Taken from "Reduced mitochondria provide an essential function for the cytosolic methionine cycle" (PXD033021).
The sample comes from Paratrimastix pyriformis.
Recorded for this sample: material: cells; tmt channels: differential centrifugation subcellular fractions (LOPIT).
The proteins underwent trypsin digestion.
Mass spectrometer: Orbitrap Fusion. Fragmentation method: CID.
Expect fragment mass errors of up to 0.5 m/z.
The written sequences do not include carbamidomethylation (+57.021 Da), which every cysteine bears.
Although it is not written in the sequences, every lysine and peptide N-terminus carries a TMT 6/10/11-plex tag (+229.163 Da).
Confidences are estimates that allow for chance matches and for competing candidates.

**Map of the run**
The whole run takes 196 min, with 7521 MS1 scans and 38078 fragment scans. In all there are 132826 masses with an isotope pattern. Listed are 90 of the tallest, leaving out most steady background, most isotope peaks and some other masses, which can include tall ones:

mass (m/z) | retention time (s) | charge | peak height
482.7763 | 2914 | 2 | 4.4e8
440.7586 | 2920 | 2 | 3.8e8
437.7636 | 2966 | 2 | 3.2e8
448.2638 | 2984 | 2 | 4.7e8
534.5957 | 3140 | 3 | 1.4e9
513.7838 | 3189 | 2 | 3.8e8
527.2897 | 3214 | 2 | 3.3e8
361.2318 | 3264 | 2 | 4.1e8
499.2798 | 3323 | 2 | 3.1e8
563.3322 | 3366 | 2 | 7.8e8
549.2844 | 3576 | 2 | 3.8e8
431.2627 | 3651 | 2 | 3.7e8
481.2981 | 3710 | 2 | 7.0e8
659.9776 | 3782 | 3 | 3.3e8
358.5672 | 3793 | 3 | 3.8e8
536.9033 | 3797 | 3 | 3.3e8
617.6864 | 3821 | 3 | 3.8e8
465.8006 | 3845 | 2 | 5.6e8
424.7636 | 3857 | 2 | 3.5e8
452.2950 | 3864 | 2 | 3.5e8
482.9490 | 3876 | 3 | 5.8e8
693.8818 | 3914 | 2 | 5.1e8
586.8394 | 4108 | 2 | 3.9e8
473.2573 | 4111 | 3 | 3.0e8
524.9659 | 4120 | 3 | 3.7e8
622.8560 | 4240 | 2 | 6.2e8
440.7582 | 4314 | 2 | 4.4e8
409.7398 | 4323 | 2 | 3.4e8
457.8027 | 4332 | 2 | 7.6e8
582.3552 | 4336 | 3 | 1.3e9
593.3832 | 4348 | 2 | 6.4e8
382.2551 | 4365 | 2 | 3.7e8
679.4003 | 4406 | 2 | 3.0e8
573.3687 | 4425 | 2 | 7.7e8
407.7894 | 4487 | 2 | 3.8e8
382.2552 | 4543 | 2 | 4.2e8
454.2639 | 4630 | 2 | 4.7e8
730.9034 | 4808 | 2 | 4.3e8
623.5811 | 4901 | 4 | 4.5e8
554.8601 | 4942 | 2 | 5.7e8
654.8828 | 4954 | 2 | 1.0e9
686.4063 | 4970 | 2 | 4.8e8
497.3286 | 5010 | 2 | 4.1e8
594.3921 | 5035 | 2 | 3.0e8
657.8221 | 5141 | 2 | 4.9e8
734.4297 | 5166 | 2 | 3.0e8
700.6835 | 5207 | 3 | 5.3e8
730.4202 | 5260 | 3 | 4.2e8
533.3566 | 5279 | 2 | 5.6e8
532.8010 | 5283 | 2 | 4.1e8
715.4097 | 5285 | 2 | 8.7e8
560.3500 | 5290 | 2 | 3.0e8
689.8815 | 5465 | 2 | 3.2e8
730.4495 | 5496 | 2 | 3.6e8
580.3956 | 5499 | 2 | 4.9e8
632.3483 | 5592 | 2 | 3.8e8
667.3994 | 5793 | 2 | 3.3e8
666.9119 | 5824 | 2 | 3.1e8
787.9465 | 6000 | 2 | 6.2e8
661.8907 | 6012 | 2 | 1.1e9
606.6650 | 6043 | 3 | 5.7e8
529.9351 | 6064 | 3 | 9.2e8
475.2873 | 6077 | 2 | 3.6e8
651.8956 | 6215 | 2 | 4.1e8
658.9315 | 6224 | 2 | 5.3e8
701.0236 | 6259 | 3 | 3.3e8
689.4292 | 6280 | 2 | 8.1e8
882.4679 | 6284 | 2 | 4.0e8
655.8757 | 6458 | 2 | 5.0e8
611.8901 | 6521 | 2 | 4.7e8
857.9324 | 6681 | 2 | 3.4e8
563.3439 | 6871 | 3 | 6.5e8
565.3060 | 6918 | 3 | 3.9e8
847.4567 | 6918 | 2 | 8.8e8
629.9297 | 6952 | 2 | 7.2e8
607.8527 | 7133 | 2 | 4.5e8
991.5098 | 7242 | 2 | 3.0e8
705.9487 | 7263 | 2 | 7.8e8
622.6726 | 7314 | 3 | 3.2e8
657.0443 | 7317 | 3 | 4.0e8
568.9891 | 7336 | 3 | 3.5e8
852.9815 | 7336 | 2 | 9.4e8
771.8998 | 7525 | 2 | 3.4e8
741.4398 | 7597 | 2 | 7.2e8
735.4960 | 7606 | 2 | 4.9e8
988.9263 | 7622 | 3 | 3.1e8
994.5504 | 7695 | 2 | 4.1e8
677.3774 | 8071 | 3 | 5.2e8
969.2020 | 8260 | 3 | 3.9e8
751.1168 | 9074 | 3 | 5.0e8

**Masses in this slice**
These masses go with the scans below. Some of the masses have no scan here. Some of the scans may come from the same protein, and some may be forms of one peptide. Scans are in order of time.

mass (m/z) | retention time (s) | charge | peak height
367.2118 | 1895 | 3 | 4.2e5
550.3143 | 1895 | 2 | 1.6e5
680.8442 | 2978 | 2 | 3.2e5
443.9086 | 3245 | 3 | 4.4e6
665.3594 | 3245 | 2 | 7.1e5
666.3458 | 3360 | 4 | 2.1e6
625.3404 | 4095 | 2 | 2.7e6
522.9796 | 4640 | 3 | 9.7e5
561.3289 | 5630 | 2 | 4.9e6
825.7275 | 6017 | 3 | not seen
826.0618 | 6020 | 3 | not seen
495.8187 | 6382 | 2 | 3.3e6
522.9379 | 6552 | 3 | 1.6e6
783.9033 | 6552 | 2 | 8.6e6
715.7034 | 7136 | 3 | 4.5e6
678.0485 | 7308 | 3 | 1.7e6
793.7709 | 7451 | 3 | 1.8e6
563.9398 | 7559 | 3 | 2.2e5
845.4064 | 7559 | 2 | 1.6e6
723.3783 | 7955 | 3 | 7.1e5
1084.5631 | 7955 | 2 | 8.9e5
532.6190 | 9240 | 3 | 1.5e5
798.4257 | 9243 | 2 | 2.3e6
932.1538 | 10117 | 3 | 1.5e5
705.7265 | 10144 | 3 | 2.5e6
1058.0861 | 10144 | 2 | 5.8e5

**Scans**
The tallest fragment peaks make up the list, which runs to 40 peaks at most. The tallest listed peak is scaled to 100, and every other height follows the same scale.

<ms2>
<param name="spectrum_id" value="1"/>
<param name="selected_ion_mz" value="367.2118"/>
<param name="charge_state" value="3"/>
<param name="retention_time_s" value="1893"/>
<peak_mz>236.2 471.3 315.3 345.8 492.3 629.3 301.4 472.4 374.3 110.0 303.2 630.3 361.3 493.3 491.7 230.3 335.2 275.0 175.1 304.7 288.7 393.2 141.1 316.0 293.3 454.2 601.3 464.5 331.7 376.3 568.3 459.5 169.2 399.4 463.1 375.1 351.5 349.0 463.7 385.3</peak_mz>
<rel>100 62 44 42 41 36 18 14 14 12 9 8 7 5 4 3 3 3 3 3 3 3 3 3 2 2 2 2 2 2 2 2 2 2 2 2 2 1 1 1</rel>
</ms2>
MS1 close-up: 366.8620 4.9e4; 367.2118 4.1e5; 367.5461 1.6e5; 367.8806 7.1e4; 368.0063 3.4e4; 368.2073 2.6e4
Leading candidate: YVHPAQR [95%]
Source protein: Aldose reductase B (PAPYR_4129, A0ABQ8UNY3)
Assignments:
- y1, 175.1
- y2, 303.2
- y3, 374.3
- y4, 471.3
- y4²⁺, 236.2
- y5²⁺, 304.7
- b1, 393.2
- b2, 492.3
- b3, 629.3
- b3²⁺, 315.3
- a3, 601.3
- Imm-H, 110.0
- y3+i, 375.1
- y4+i, 472.4
- b2+i, 493.3
- b3+i, 630.3

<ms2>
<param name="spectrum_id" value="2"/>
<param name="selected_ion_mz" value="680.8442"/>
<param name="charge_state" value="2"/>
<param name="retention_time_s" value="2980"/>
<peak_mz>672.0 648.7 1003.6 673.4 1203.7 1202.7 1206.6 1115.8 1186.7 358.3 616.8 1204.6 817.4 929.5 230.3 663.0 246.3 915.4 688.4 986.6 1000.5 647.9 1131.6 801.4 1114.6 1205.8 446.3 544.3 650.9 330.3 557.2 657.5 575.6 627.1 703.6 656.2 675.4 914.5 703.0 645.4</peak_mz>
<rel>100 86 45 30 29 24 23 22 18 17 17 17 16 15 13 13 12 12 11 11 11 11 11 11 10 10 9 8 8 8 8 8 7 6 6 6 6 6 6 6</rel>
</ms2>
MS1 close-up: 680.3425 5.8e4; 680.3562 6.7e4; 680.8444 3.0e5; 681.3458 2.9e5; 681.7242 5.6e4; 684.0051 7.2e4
Leading candidate: QWEQQAGER [99%]
Source protein: 26S proteasome non-ATPase regulatory subunit 13 A (PAPYR_327, A0ABQ8UW10)
Assignments:
- y6, 688.4
- y7, 817.4
- y8, 1003.6
- b1, 358.3
- b2, 544.3
- b3, 673.4
- b4, 801.4
- b5, 929.5
- b6, 1000.5
- b8, 1186.7
- b3-NH3, 656.2
- a1, 330.3
- a3, 645.4
- prec-H2O²⁺, 672.0

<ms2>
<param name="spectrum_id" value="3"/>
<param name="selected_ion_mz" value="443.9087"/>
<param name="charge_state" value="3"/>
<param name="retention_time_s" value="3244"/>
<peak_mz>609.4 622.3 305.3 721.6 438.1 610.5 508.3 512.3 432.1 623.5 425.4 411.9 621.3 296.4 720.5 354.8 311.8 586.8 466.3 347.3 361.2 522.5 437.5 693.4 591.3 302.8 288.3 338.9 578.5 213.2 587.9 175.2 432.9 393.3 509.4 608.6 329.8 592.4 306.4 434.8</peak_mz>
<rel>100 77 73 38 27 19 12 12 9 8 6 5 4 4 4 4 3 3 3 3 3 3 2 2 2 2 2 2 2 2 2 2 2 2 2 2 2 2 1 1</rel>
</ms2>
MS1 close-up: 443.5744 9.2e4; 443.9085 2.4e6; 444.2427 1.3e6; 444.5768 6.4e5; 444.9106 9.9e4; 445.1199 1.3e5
Leading candidate: YDNVPSHLR [99%]
Source protein: Serine/threonine-protein phosphatase PP1 isozyme 9 (PAPYR_125, A0ABQ8UUX6)
Assignments:
- y2, 288.3
- y3, 425.4
- y4, 512.3
- y5, 609.4
- y5²⁺, 305.3
- y6²⁺, 354.8
- y7²⁺, 411.9
- b1, 393.3
- b2, 508.3
- b3, 622.3
- b4, 721.6
- b4²⁺, 361.2
- y5-H2O, 591.3
- prec-H2O³⁺, 438.1
- b2+i, 509.4
- y5+i, 610.5
- b3+i, 623.5

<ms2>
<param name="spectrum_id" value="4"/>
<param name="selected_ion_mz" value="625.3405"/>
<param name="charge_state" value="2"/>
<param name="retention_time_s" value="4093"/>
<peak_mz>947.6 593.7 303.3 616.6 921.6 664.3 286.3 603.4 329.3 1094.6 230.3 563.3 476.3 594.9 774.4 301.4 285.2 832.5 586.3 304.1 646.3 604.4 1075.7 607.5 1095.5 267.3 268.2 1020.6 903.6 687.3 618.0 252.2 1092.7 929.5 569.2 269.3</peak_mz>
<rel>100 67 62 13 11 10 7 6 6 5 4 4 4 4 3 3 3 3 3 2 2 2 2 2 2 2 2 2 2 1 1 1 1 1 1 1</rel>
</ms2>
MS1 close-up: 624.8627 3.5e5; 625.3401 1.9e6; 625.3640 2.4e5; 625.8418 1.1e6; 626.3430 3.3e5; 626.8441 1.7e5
Leading candidate: VFSTPADQR [99%]
Source protein: 26S proteasome non-ATPase regulatory subunit 13 A (PAPYR_327, A0ABQ8UW10)
Assignments:
- y2, 303.3
- y5, 586.3
- y7, 774.4
- y8, 921.6
- b1, 329.3
- b2, 476.3
- b3, 563.3
- b4, 664.3
- b6, 832.5
- b7, 947.6
- b8, 1075.7
- y2-H2O, 285.2
- y2-NH3, 286.3
- b4-H2O, 646.3
- b7-H2O, 929.5
- a1, 301.4
- prec-H2O²⁺, 616.6

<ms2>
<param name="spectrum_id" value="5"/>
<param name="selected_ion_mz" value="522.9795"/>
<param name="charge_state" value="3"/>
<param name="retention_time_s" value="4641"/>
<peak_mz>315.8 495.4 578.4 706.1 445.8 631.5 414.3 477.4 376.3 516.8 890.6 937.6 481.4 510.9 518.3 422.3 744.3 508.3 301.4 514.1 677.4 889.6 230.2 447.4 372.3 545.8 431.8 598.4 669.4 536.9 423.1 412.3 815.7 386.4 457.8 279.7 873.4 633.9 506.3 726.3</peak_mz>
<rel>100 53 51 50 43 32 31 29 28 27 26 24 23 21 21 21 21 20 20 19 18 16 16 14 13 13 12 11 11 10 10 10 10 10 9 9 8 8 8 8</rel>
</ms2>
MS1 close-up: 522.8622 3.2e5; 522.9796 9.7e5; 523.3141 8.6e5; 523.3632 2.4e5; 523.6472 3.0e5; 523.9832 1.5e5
Leading candidate: REDLFVTTK [99%]
Source protein: Aldose reductase B (PAPYR_4129, A0ABQ8UNY3)
Assignments:
- y1, 376.3
- y2, 477.4
- y3, 578.4
- y4, 677.4
- y6, 937.6
- b3²⁺, 315.8
- b4²⁺, 372.3
- b5, 890.6
- b5²⁺, 445.8
- b6²⁺, 495.4
- b7²⁺, 545.8
- b4-NH3, 726.3
- b5-NH3, 873.4
- b7-H2O²⁺, 536.9

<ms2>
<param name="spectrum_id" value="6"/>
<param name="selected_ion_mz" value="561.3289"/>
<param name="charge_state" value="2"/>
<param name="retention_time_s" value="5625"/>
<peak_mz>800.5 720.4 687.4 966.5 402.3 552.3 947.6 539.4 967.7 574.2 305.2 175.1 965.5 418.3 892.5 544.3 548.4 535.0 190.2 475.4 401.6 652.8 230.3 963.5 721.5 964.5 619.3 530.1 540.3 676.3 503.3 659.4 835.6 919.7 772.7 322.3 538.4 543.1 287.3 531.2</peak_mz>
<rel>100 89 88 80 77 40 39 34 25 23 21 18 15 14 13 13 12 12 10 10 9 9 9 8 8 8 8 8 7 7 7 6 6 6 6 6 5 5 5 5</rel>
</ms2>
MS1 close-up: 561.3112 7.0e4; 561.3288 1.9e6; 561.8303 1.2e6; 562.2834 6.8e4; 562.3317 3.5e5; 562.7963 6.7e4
Leading candidate: GDTALLFR [99%]
Source protein: Serine/threonine-protein phosphatase PP1 isozyme 9 (PAPYR_125, A0ABQ8UUX6)
Assignments:
- y1, 175.1
- y2, 322.3
- y4, 548.4
- y5, 619.3
- y6, 720.4
- y7, 835.6
- b1, 287.3
- b2, 402.3
- b3, 503.3
- b4, 574.2
- b5, 687.4
- b6, 800.5
- b7, 947.6
- y2-NH3, 305.2
- a3, 475.4
- a5, 659.4
- y7²⁺ or y3-NH3, 418.3
- prec-H2O²⁺, 552.3
- y6+i, 721.5

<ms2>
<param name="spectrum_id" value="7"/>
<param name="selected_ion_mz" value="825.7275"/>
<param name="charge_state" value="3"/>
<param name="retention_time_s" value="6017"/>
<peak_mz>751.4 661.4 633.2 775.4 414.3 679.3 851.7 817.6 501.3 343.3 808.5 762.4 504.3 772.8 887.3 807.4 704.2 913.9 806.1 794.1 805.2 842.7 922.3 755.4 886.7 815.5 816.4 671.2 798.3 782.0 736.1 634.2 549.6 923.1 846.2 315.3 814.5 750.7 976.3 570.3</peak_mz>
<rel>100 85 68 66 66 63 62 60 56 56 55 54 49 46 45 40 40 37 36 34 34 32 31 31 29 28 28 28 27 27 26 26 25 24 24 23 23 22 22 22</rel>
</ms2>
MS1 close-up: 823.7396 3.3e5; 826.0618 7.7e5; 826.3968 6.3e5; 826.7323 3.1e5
Leading candidate: LVLDEGDSGAANEEAAAEEEAR [90%]
Source protein: 26S proteasome non-ATPase regulatory subunit 13 A (PAPYR_327, A0ABQ8UW10)
Assignments:
- y4, 504.3
- y5, 633.2
- y6, 704.2
- y7, 775.4
- b1, 343.3
- b13²⁺, 750.7
- b14²⁺, 815.5
- b16²⁺, 886.7
- b17²⁺, 922.3
- a1, 315.3
- a2, 414.3
- y5+i, 634.2

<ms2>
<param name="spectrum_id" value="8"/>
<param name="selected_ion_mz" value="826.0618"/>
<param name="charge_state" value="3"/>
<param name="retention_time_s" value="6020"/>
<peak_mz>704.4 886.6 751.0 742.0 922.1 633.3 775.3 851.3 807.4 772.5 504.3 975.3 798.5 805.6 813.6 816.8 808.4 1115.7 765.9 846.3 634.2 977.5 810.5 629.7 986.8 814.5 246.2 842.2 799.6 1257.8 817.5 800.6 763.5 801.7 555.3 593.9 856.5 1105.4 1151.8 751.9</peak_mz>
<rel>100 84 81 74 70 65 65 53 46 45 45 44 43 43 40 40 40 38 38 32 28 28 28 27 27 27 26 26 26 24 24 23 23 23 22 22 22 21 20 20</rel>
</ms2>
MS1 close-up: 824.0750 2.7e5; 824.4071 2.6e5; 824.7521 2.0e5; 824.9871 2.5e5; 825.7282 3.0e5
Leading candidate: LVLDEGDSGAANEEAAAEEEAR via the M+1 peak [99%]
Source protein: 26S proteasome non-ATPase regulatory subunit 13 A (PAPYR_327, A0ABQ8UW10)
Assignments:
- y2, 246.2
- y4, 504.3
- y5, 633.3
- y6, 704.4
- y7, 775.3
- y8, 846.3
- y9, 975.3
- y16²⁺, 810.5
- b3, 555.3
- b6, 856.5
- b10²⁺, 593.9
- b11, 1257.8
- b11²⁺, 629.7
- b13²⁺, 751.0
- b15²⁺, 851.3
- b16²⁺, 886.6
- b17²⁺, 922.1
- b18²⁺, 986.8
- b13-H2O²⁺, 742.0
- b15-H2O²⁺, 842.2
- b18-H2O²⁺, 977.5
- b9 or b20²⁺, 1115.7
- y5+i, 634.2

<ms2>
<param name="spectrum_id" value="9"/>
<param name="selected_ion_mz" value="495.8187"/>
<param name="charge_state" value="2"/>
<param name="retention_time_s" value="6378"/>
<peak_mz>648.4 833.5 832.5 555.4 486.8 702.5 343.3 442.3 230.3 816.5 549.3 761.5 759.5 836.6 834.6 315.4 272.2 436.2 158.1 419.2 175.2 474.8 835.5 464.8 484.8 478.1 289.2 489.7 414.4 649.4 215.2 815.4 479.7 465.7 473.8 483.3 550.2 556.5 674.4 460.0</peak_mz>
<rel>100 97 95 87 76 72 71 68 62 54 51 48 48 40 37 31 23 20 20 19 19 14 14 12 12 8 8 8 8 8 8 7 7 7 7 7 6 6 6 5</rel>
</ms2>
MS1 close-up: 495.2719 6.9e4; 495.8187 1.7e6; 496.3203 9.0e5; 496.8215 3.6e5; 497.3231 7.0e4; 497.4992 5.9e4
Leading candidate: IVLFGGR [60%] / LVLFGGR [20%] / LVIFGGR [20%]
Source protein: Serine/threonine-protein phosphatase PP1 isozyme 9 (PAPYR_125, A0ABQ8UUX6)
Assignments, assuming the first:
- y1, 175.2
- y3, 289.2
- y4, 436.2
- y5, 549.3
- y6, 648.4
- b1, 343.3
- b2, 442.3
- b3, 555.4
- b4, 702.5
- b5, 759.5
- b6, 816.5
- y1-NH3, 158.1
- y2-NH3, 215.2
- y3-NH3, 272.2
- y4-NH3, 419.2
- a2, 414.4
- prec-H2O²⁺, 486.8
- y5+i, 550.2
- b3+i, 556.5
- y6+i, 649.4

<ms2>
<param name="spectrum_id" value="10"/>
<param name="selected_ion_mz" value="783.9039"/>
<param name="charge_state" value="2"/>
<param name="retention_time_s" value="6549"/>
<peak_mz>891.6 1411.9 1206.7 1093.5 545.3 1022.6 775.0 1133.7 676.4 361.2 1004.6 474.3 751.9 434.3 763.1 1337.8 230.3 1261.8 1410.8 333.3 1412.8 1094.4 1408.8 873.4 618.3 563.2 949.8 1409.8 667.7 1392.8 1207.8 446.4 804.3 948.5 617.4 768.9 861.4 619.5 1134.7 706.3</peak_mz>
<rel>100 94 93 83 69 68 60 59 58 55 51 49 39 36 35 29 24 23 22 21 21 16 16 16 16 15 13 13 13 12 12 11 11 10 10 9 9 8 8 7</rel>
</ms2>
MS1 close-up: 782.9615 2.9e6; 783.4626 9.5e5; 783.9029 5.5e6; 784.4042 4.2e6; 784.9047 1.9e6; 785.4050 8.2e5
Leading candidate: MLAMSQIEQMR [99%]
Source protein: 26S proteasome non-ATPase regulatory subunit 13 A (PAPYR_327, A0ABQ8UW10)
Assignments:
- y3, 434.3
- y4, 563.2
- y6, 804.3
- y8, 1022.6
- y9, 1093.5
- y10, 1206.7
- b1, 361.2
- b2, 474.3
- b3, 545.3
- b7, 1004.6
- b8, 1133.7
- b9, 1261.8
- b10, 1392.8
- a1, 333.3
- a2 or y7²⁺, 446.4
- y5 or b4, 676.4
- b6-H2O or y7-H2O, 873.4
- y7 or b6, 891.6
- prec-H2O²⁺, 775.0
- y9+i, 1094.4
- b8+i, 1134.7
- y10+i, 1207.8

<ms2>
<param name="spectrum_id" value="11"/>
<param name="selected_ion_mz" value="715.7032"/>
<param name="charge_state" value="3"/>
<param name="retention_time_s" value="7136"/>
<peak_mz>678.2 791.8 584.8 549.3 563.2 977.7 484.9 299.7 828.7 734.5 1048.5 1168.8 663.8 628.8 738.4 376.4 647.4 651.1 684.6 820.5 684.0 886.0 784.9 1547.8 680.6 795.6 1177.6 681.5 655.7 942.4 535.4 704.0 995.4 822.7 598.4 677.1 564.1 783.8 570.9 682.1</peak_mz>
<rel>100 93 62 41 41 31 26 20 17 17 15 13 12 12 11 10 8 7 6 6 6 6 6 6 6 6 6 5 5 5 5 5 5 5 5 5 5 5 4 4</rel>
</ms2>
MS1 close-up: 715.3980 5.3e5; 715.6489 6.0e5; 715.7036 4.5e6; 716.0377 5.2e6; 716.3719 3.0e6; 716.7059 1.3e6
Leading candidate: RPDAVAEEAWLDGMISR [99%]
Source protein: Serine/threonine-protein phosphatase PP1 isozyme 9 (PAPYR_125, A0ABQ8UUX6)
Assignments:
- y5, 563.2
- y8, 977.7
- y9, 1048.5
- y10, 1177.6
- y14, 1547.8
- b3, 598.4
- b3²⁺, 299.7
- b7²⁺, 484.9
- b8²⁺, 549.3
- b9, 1168.8
- b9²⁺, 584.8
- b11²⁺, 734.5
- b13²⁺, 820.5
- b14²⁺, 886.0
- y12-H2O²⁺, 680.6
- y6 or b10²⁺, 678.2
- b12²⁺ or y7, 791.8
- y5+i, 564.1

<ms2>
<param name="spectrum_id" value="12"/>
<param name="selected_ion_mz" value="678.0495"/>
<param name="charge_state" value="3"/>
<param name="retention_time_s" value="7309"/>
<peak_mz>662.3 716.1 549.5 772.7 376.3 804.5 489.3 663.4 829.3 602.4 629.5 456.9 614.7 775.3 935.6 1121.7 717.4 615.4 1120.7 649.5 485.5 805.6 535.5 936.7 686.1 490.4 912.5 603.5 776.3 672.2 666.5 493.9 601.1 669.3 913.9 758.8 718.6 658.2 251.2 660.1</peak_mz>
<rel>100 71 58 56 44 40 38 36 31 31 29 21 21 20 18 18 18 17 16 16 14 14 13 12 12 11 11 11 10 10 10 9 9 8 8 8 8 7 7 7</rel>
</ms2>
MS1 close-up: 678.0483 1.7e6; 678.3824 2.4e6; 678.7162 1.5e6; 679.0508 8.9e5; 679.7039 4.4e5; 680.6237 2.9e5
Leading candidate: IFGDIHGQMSDLIK [99%]
Source protein: Serine/threonine-protein phosphatase PP1 isozyme 9 (PAPYR_125, A0ABQ8UUX6)
Assignments:
- y1, 376.3
- y2, 489.3
- y3, 602.4
- y4, 717.4
- y5, 804.5
- y6, 935.6
- y8, 1120.7
- y9²⁺, 629.5
- y10²⁺, 686.1
- b4, 662.3
- b5, 775.3
- b6, 912.5
- b6²⁺, 456.9
- b7²⁺, 485.5
- b8²⁺, 549.5
- b9²⁺, 614.7
- b10²⁺, 658.2
- b11²⁺, 716.1
- b12²⁺, 772.7
- b13²⁺, 829.3
- b10-H2O²⁺, 649.5
- prec-H2O³⁺, 672.2
- y3+i, 603.5
- b4+i, 663.4
- y4+i, 718.6
- b5+i, 776.3
- y5+i, 805.6
- y6+i, 936.7

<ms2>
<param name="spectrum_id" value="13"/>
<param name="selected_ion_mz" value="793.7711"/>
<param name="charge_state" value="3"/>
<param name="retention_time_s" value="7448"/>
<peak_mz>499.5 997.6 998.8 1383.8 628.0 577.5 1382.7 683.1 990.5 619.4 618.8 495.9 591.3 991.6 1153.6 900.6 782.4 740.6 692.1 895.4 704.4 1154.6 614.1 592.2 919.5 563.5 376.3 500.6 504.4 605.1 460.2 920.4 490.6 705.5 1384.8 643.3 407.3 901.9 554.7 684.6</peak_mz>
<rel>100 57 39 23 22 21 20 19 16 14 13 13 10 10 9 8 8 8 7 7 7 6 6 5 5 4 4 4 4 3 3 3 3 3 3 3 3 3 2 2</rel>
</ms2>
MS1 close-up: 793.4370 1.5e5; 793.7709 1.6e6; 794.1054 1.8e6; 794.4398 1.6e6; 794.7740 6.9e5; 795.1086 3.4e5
Leading candidate: LEGNFEAYTQPPVLSQK [99%]
Source protein: Hapless 2 (PAPYR_8205, A0ABQ8UEL8)
Assignments:
- y1, 376.3
- y2, 504.4
- y3, 591.3
- y4, 704.4
- y6, 900.6
- y7, 997.6
- y7²⁺, 499.5
- y8²⁺, 563.5
- y9²⁺, 614.1
- b4, 643.3
- b6, 919.5
- b7, 990.5
- b7²⁺, 495.9
- b8, 1153.6
- b8²⁺, 577.5
- b9²⁺, 628.0
- b10, 1382.7
- b10²⁺, 692.1
- b11²⁺, 740.6
- b9-H2O²⁺, 618.8
- b10-H2O²⁺, 683.1
- y3+i, 592.2
- y4+i, 705.5
- b6+i, 920.4
- b7+i, 991.6
- y7+i, 998.8
- b8+i, 1154.6

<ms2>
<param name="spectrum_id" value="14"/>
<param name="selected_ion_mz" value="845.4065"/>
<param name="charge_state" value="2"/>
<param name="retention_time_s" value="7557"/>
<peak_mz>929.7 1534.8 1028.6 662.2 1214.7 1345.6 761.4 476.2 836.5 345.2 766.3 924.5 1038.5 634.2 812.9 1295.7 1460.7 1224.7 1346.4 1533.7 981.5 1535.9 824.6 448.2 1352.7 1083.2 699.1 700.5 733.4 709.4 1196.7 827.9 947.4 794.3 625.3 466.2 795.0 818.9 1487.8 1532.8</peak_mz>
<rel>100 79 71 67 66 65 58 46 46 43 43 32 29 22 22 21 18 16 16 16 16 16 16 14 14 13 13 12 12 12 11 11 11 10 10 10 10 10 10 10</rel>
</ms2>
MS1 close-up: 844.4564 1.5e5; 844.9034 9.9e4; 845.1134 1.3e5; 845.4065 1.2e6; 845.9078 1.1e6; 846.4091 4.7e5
Leading candidate: DMWVYGGWAGYR [99%]
Source protein: Serine/threonine-protein phosphatase PP1 isozyme 9 (PAPYR_125, A0ABQ8UUX6)
Assignments:
- y4, 466.2
- y6, 709.4
- y7, 766.3
- y8, 929.7
- y9, 1028.6
- y10, 1214.7
- y11, 1345.6
- b1, 345.2
- b2, 476.2
- b3, 662.2
- b4, 761.4
- b5, 924.5
- b6, 981.5
- b7, 1038.5
- b8, 1224.7
- b9, 1295.7
- b10, 1352.7
- a4, 733.4
- a11, 1487.8
- a2 or y4-H2O, 448.2
- a3 or y5-H2O, 634.2
- a8 or y10-H2O, 1196.7
- prec-H2O²⁺, 836.5

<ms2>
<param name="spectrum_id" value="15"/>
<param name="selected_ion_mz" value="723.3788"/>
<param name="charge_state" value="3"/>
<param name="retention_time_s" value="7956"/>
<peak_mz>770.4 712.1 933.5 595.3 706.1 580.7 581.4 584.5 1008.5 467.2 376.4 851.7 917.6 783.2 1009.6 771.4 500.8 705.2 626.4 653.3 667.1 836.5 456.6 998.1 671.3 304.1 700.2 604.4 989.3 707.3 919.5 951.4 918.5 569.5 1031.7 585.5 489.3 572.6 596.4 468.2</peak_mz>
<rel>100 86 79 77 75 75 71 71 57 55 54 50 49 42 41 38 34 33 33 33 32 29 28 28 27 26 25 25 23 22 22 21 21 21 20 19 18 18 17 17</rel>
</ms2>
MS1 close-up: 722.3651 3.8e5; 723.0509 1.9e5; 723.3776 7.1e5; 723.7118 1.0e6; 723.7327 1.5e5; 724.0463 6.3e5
Leading candidate: QLLSVFNEGDLQQYER [99%]
Source protein: 26S proteasome non-ATPase regulatory subunit 13 A (PAPYR_327, A0ABQ8UW10)
Assignments:
- y2, 304.1
- y3, 467.2
- y4, 595.3
- y6, 836.5
- y7, 951.4
- y8, 1008.5
- y9²⁺, 569.5
- y10²⁺, 626.4
- y11²⁺, 700.2
- b3, 584.5
- b4, 671.3
- b5, 770.4
- b6, 917.6
- b7, 1031.7
- b8²⁺, 580.7
- b10²⁺, 667.1
- b13²⁺, 851.7
- y3+i, 468.2
- b3+i, 585.5
- y4+i, 596.4
- b5+i, 771.4
- b6+i, 918.5
- y8+i, 1009.6

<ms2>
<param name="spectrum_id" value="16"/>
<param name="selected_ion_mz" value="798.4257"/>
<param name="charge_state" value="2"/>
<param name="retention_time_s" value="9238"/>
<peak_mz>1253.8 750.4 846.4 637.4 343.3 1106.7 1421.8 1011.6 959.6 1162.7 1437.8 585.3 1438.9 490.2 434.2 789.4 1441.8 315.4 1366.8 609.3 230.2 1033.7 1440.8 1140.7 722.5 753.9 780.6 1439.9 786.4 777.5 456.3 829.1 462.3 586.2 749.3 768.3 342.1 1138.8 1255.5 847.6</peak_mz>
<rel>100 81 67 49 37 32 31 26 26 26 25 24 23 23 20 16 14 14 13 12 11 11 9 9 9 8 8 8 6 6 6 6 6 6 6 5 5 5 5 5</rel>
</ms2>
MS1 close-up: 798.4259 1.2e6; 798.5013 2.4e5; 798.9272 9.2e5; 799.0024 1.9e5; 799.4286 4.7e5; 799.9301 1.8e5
Leading candidate: IFFLPWEGSDR [99%]
Source protein: Hapless 2 (PAPYR_8205, A0ABQ8UEL8)
Assignments:
- y4, 434.2
- y6, 749.3
- y7, 846.4
- y8, 959.6
- y9, 1106.7
- y10, 1253.8
- b1, 343.3
- b2, 490.2
- b3, 637.4
- b4, 750.4
- b5, 847.6
- b6, 1033.7
- b7, 1162.7
- b10, 1421.8
- a1, 315.4
- a2, 462.3
- a3, 609.3
- a4, 722.5
- prec-H2O²⁺, 789.4

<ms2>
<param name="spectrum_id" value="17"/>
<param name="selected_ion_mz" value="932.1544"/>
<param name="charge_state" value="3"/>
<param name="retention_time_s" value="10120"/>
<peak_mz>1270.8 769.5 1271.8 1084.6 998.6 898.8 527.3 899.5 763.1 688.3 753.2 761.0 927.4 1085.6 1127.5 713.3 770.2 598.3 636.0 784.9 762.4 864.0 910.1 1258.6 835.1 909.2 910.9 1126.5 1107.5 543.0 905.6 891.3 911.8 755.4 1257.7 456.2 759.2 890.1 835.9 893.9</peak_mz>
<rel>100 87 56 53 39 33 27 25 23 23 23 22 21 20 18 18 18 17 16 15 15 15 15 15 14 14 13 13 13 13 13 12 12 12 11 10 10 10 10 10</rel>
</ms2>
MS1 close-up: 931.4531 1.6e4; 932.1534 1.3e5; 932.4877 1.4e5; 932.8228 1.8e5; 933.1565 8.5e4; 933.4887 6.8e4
Leading candidate: ESPAFPLLWPGIMGAAPAAPTEADR [90%]
Source protein: Uncharacterized protein (PAPYR_5324, A0ABQ8UM79)
Assignments:
- y6, 688.3
- y7, 759.2
- y9, 927.4
- y10, 998.6
- y13, 1257.7
- y16²⁺, 763.1
- b8, 1084.6
- b9, 1270.8
- b12²⁺, 769.5
- b13²⁺, 835.1
- b15²⁺, 898.8
- b15-H2O²⁺, 890.1
- y12 or y22²⁺, 1126.5
- b8+i, 1085.6
- b9+i, 1271.8

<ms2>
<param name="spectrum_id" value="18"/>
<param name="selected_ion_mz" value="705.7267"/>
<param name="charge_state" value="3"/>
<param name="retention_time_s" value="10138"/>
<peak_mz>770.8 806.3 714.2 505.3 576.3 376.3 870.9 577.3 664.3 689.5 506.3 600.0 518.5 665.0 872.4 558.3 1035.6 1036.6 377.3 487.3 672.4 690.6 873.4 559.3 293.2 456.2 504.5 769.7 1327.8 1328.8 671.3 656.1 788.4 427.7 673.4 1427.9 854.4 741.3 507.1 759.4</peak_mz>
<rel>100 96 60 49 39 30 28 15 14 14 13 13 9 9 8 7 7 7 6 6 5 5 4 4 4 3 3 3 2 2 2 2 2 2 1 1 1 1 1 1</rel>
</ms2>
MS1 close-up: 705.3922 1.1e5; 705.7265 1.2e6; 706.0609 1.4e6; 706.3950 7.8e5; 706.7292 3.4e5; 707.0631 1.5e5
Leading candidate: DDVLSLYYEVLAEK [99%]
Source protein: 26S proteasome non-ATPase regulatory subunit 13 A (PAPYR_327, A0ABQ8UW10)
Assignments:
- y1, 376.3
- y2, 505.3
- y3, 576.3
- y4, 689.5
- y5, 788.4
- b5, 759.4
- b6, 872.4
- b7, 1035.6
- b7²⁺, 518.5
- b8²⁺, 600.0
- b9, 1327.8
- b9²⁺, 664.3
- b10²⁺, 714.2
- b11²⁺, 770.8
- b12²⁺, 806.3
- b13²⁺, 870.9
- y2-H2O, 487.3
- y3-H2O, 558.3
- y4-H2O, 671.3
- y1+i, 377.3
- y2+i, 506.3
- y3+i, 577.3
- y4+i, 690.6
- b6+i, 873.4
- b9+i, 1328.8

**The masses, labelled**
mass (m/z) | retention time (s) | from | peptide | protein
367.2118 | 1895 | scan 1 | YVHPAQR | Aldose reductase B (A0ABQ8UNY3)
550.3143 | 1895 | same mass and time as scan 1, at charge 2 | YVHPAQR | Aldose reductase B (A0ABQ8UNY3)
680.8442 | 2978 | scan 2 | QWEQQAGER | 26S proteasome non-ATPase regulatory subunit 13 A (A0ABQ8UW10)
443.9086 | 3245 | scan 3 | YDNVPSHLR | Serine/threonine-protein phosphatase PP1 isozyme 9 (A0ABQ8UUX6)
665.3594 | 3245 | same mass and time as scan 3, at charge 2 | YDNVPSHLR | Serine/threonine-protein phosphatase PP1 isozyme 9 (A0ABQ8UUX6)
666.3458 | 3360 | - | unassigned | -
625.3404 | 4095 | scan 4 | VFSTPADQR | 26S proteasome non-ATPase regulatory subunit 13 A (A0ABQ8UW10)
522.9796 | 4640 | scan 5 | REDLFVTTK | Aldose reductase B (A0ABQ8UNY3)
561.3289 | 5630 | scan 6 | GDTALLFR | Serine/threonine-protein phosphatase PP1 isozyme 9 (A0ABQ8UUX6)
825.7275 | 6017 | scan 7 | LVLDEGDSGAANEEAAAEEEAR | 26S proteasome non-ATPase regulatory subunit 13 A (A0ABQ8UW10)
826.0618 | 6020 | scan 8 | LVLDEGDSGAANEEAAAEEEAR via the M+1 peak | 26S proteasome non-ATPase regulatory subunit 13 A (A0ABQ8UW10)
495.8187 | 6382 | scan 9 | IVLFGGR (I or L uncertain) | Serine/threonine-protein phosphatase PP1 isozyme 9 (A0ABQ8UUX6)
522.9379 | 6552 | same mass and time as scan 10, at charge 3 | MLAMSQIEQMR | 26S proteasome non-ATPase regulatory subunit 13 A (A0ABQ8UW10)
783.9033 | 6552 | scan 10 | MLAMSQIEQMR | 26S proteasome non-ATPase regulatory subunit 13 A (A0ABQ8UW10)
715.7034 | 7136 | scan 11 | RPDAVAEEAWLDGMISR | Serine/threonine-protein phosphatase PP1 isozyme 9 (A0ABQ8UUX6)
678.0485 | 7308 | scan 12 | IFGDIHGQMSDLIK | Serine/threonine-protein phosphatase PP1 isozyme 9 (A0ABQ8UUX6)
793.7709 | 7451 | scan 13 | LEGNFEAYTQPPVLSQK | Hapless 2 (A0ABQ8UEL8)
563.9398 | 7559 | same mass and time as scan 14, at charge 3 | DMWVYGGWAGYR | Serine/threonine-protein phosphatase PP1 isozyme 9 (A0ABQ8UUX6)
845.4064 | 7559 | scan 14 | DMWVYGGWAGYR | Serine/threonine-protein phosphatase PP1 isozyme 9 (A0ABQ8UUX6)
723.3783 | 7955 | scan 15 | QLLSVFNEGDLQQYER | 26S proteasome non-ATPase regulatory subunit 13 A (A0ABQ8UW10)
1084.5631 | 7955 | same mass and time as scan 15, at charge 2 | QLLSVFNEGDLQQYER | 26S proteasome non-ATPase regulatory subunit 13 A (A0ABQ8UW10)
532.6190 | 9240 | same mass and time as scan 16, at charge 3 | IFFLPWEGSDR | Hapless 2 (A0ABQ8UEL8)
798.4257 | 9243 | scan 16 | IFFLPWEGSDR | Hapless 2 (A0ABQ8UEL8)
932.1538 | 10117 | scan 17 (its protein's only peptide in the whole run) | ESPAFPLLWPGIMGAAPAAPTEADR | Uncharacterized protein (A0ABQ8UM79) (rests on one peptide)
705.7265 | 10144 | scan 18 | DDVLSLYYEVLAEK | 26S proteasome non-ATPase regulatory subunit 13 A (A0ABQ8UW10)
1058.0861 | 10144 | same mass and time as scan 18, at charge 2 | DDVLSLYYEVLAEK | 26S proteasome non-ATPase regulatory subunit 13 A (A0ABQ8UW10)

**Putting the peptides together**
- Scans 1 and 5: 2 peptides of Aldose reductase B (PAPYR_4129, A0ABQ8UNY3). These scans cover residues 74-82 and 303-309 of its 315 residues.
- Scans 2, 4, 7, 8, 10, 15 and 18: 6 peptides of 26S proteasome non-ATPase regulatory subunit 13 A (PAPYR_327, A0ABQ8UW10). These scans cover residues 143-156, 229-244, 279-287, 338-348, 758-779 and 792-800 of its 835 residues.
- Scans 3, 6, 9, 11, 12 and 14: 6 peptides of Serine/threonine-protein phosphatase PP1 isozyme 9 (PAPYR_125, A0ABQ8UUX6). These scans cover residues 95-102, 106-112, 126-134, 333-344, 453-469 and 510-523 of its 875 residues.
- Scans 13 and 16: 2 peptides of Hapless 2 (PAPYR_8205, A0ABQ8UEL8). These scans cover residues 235-262 of its 653 residues.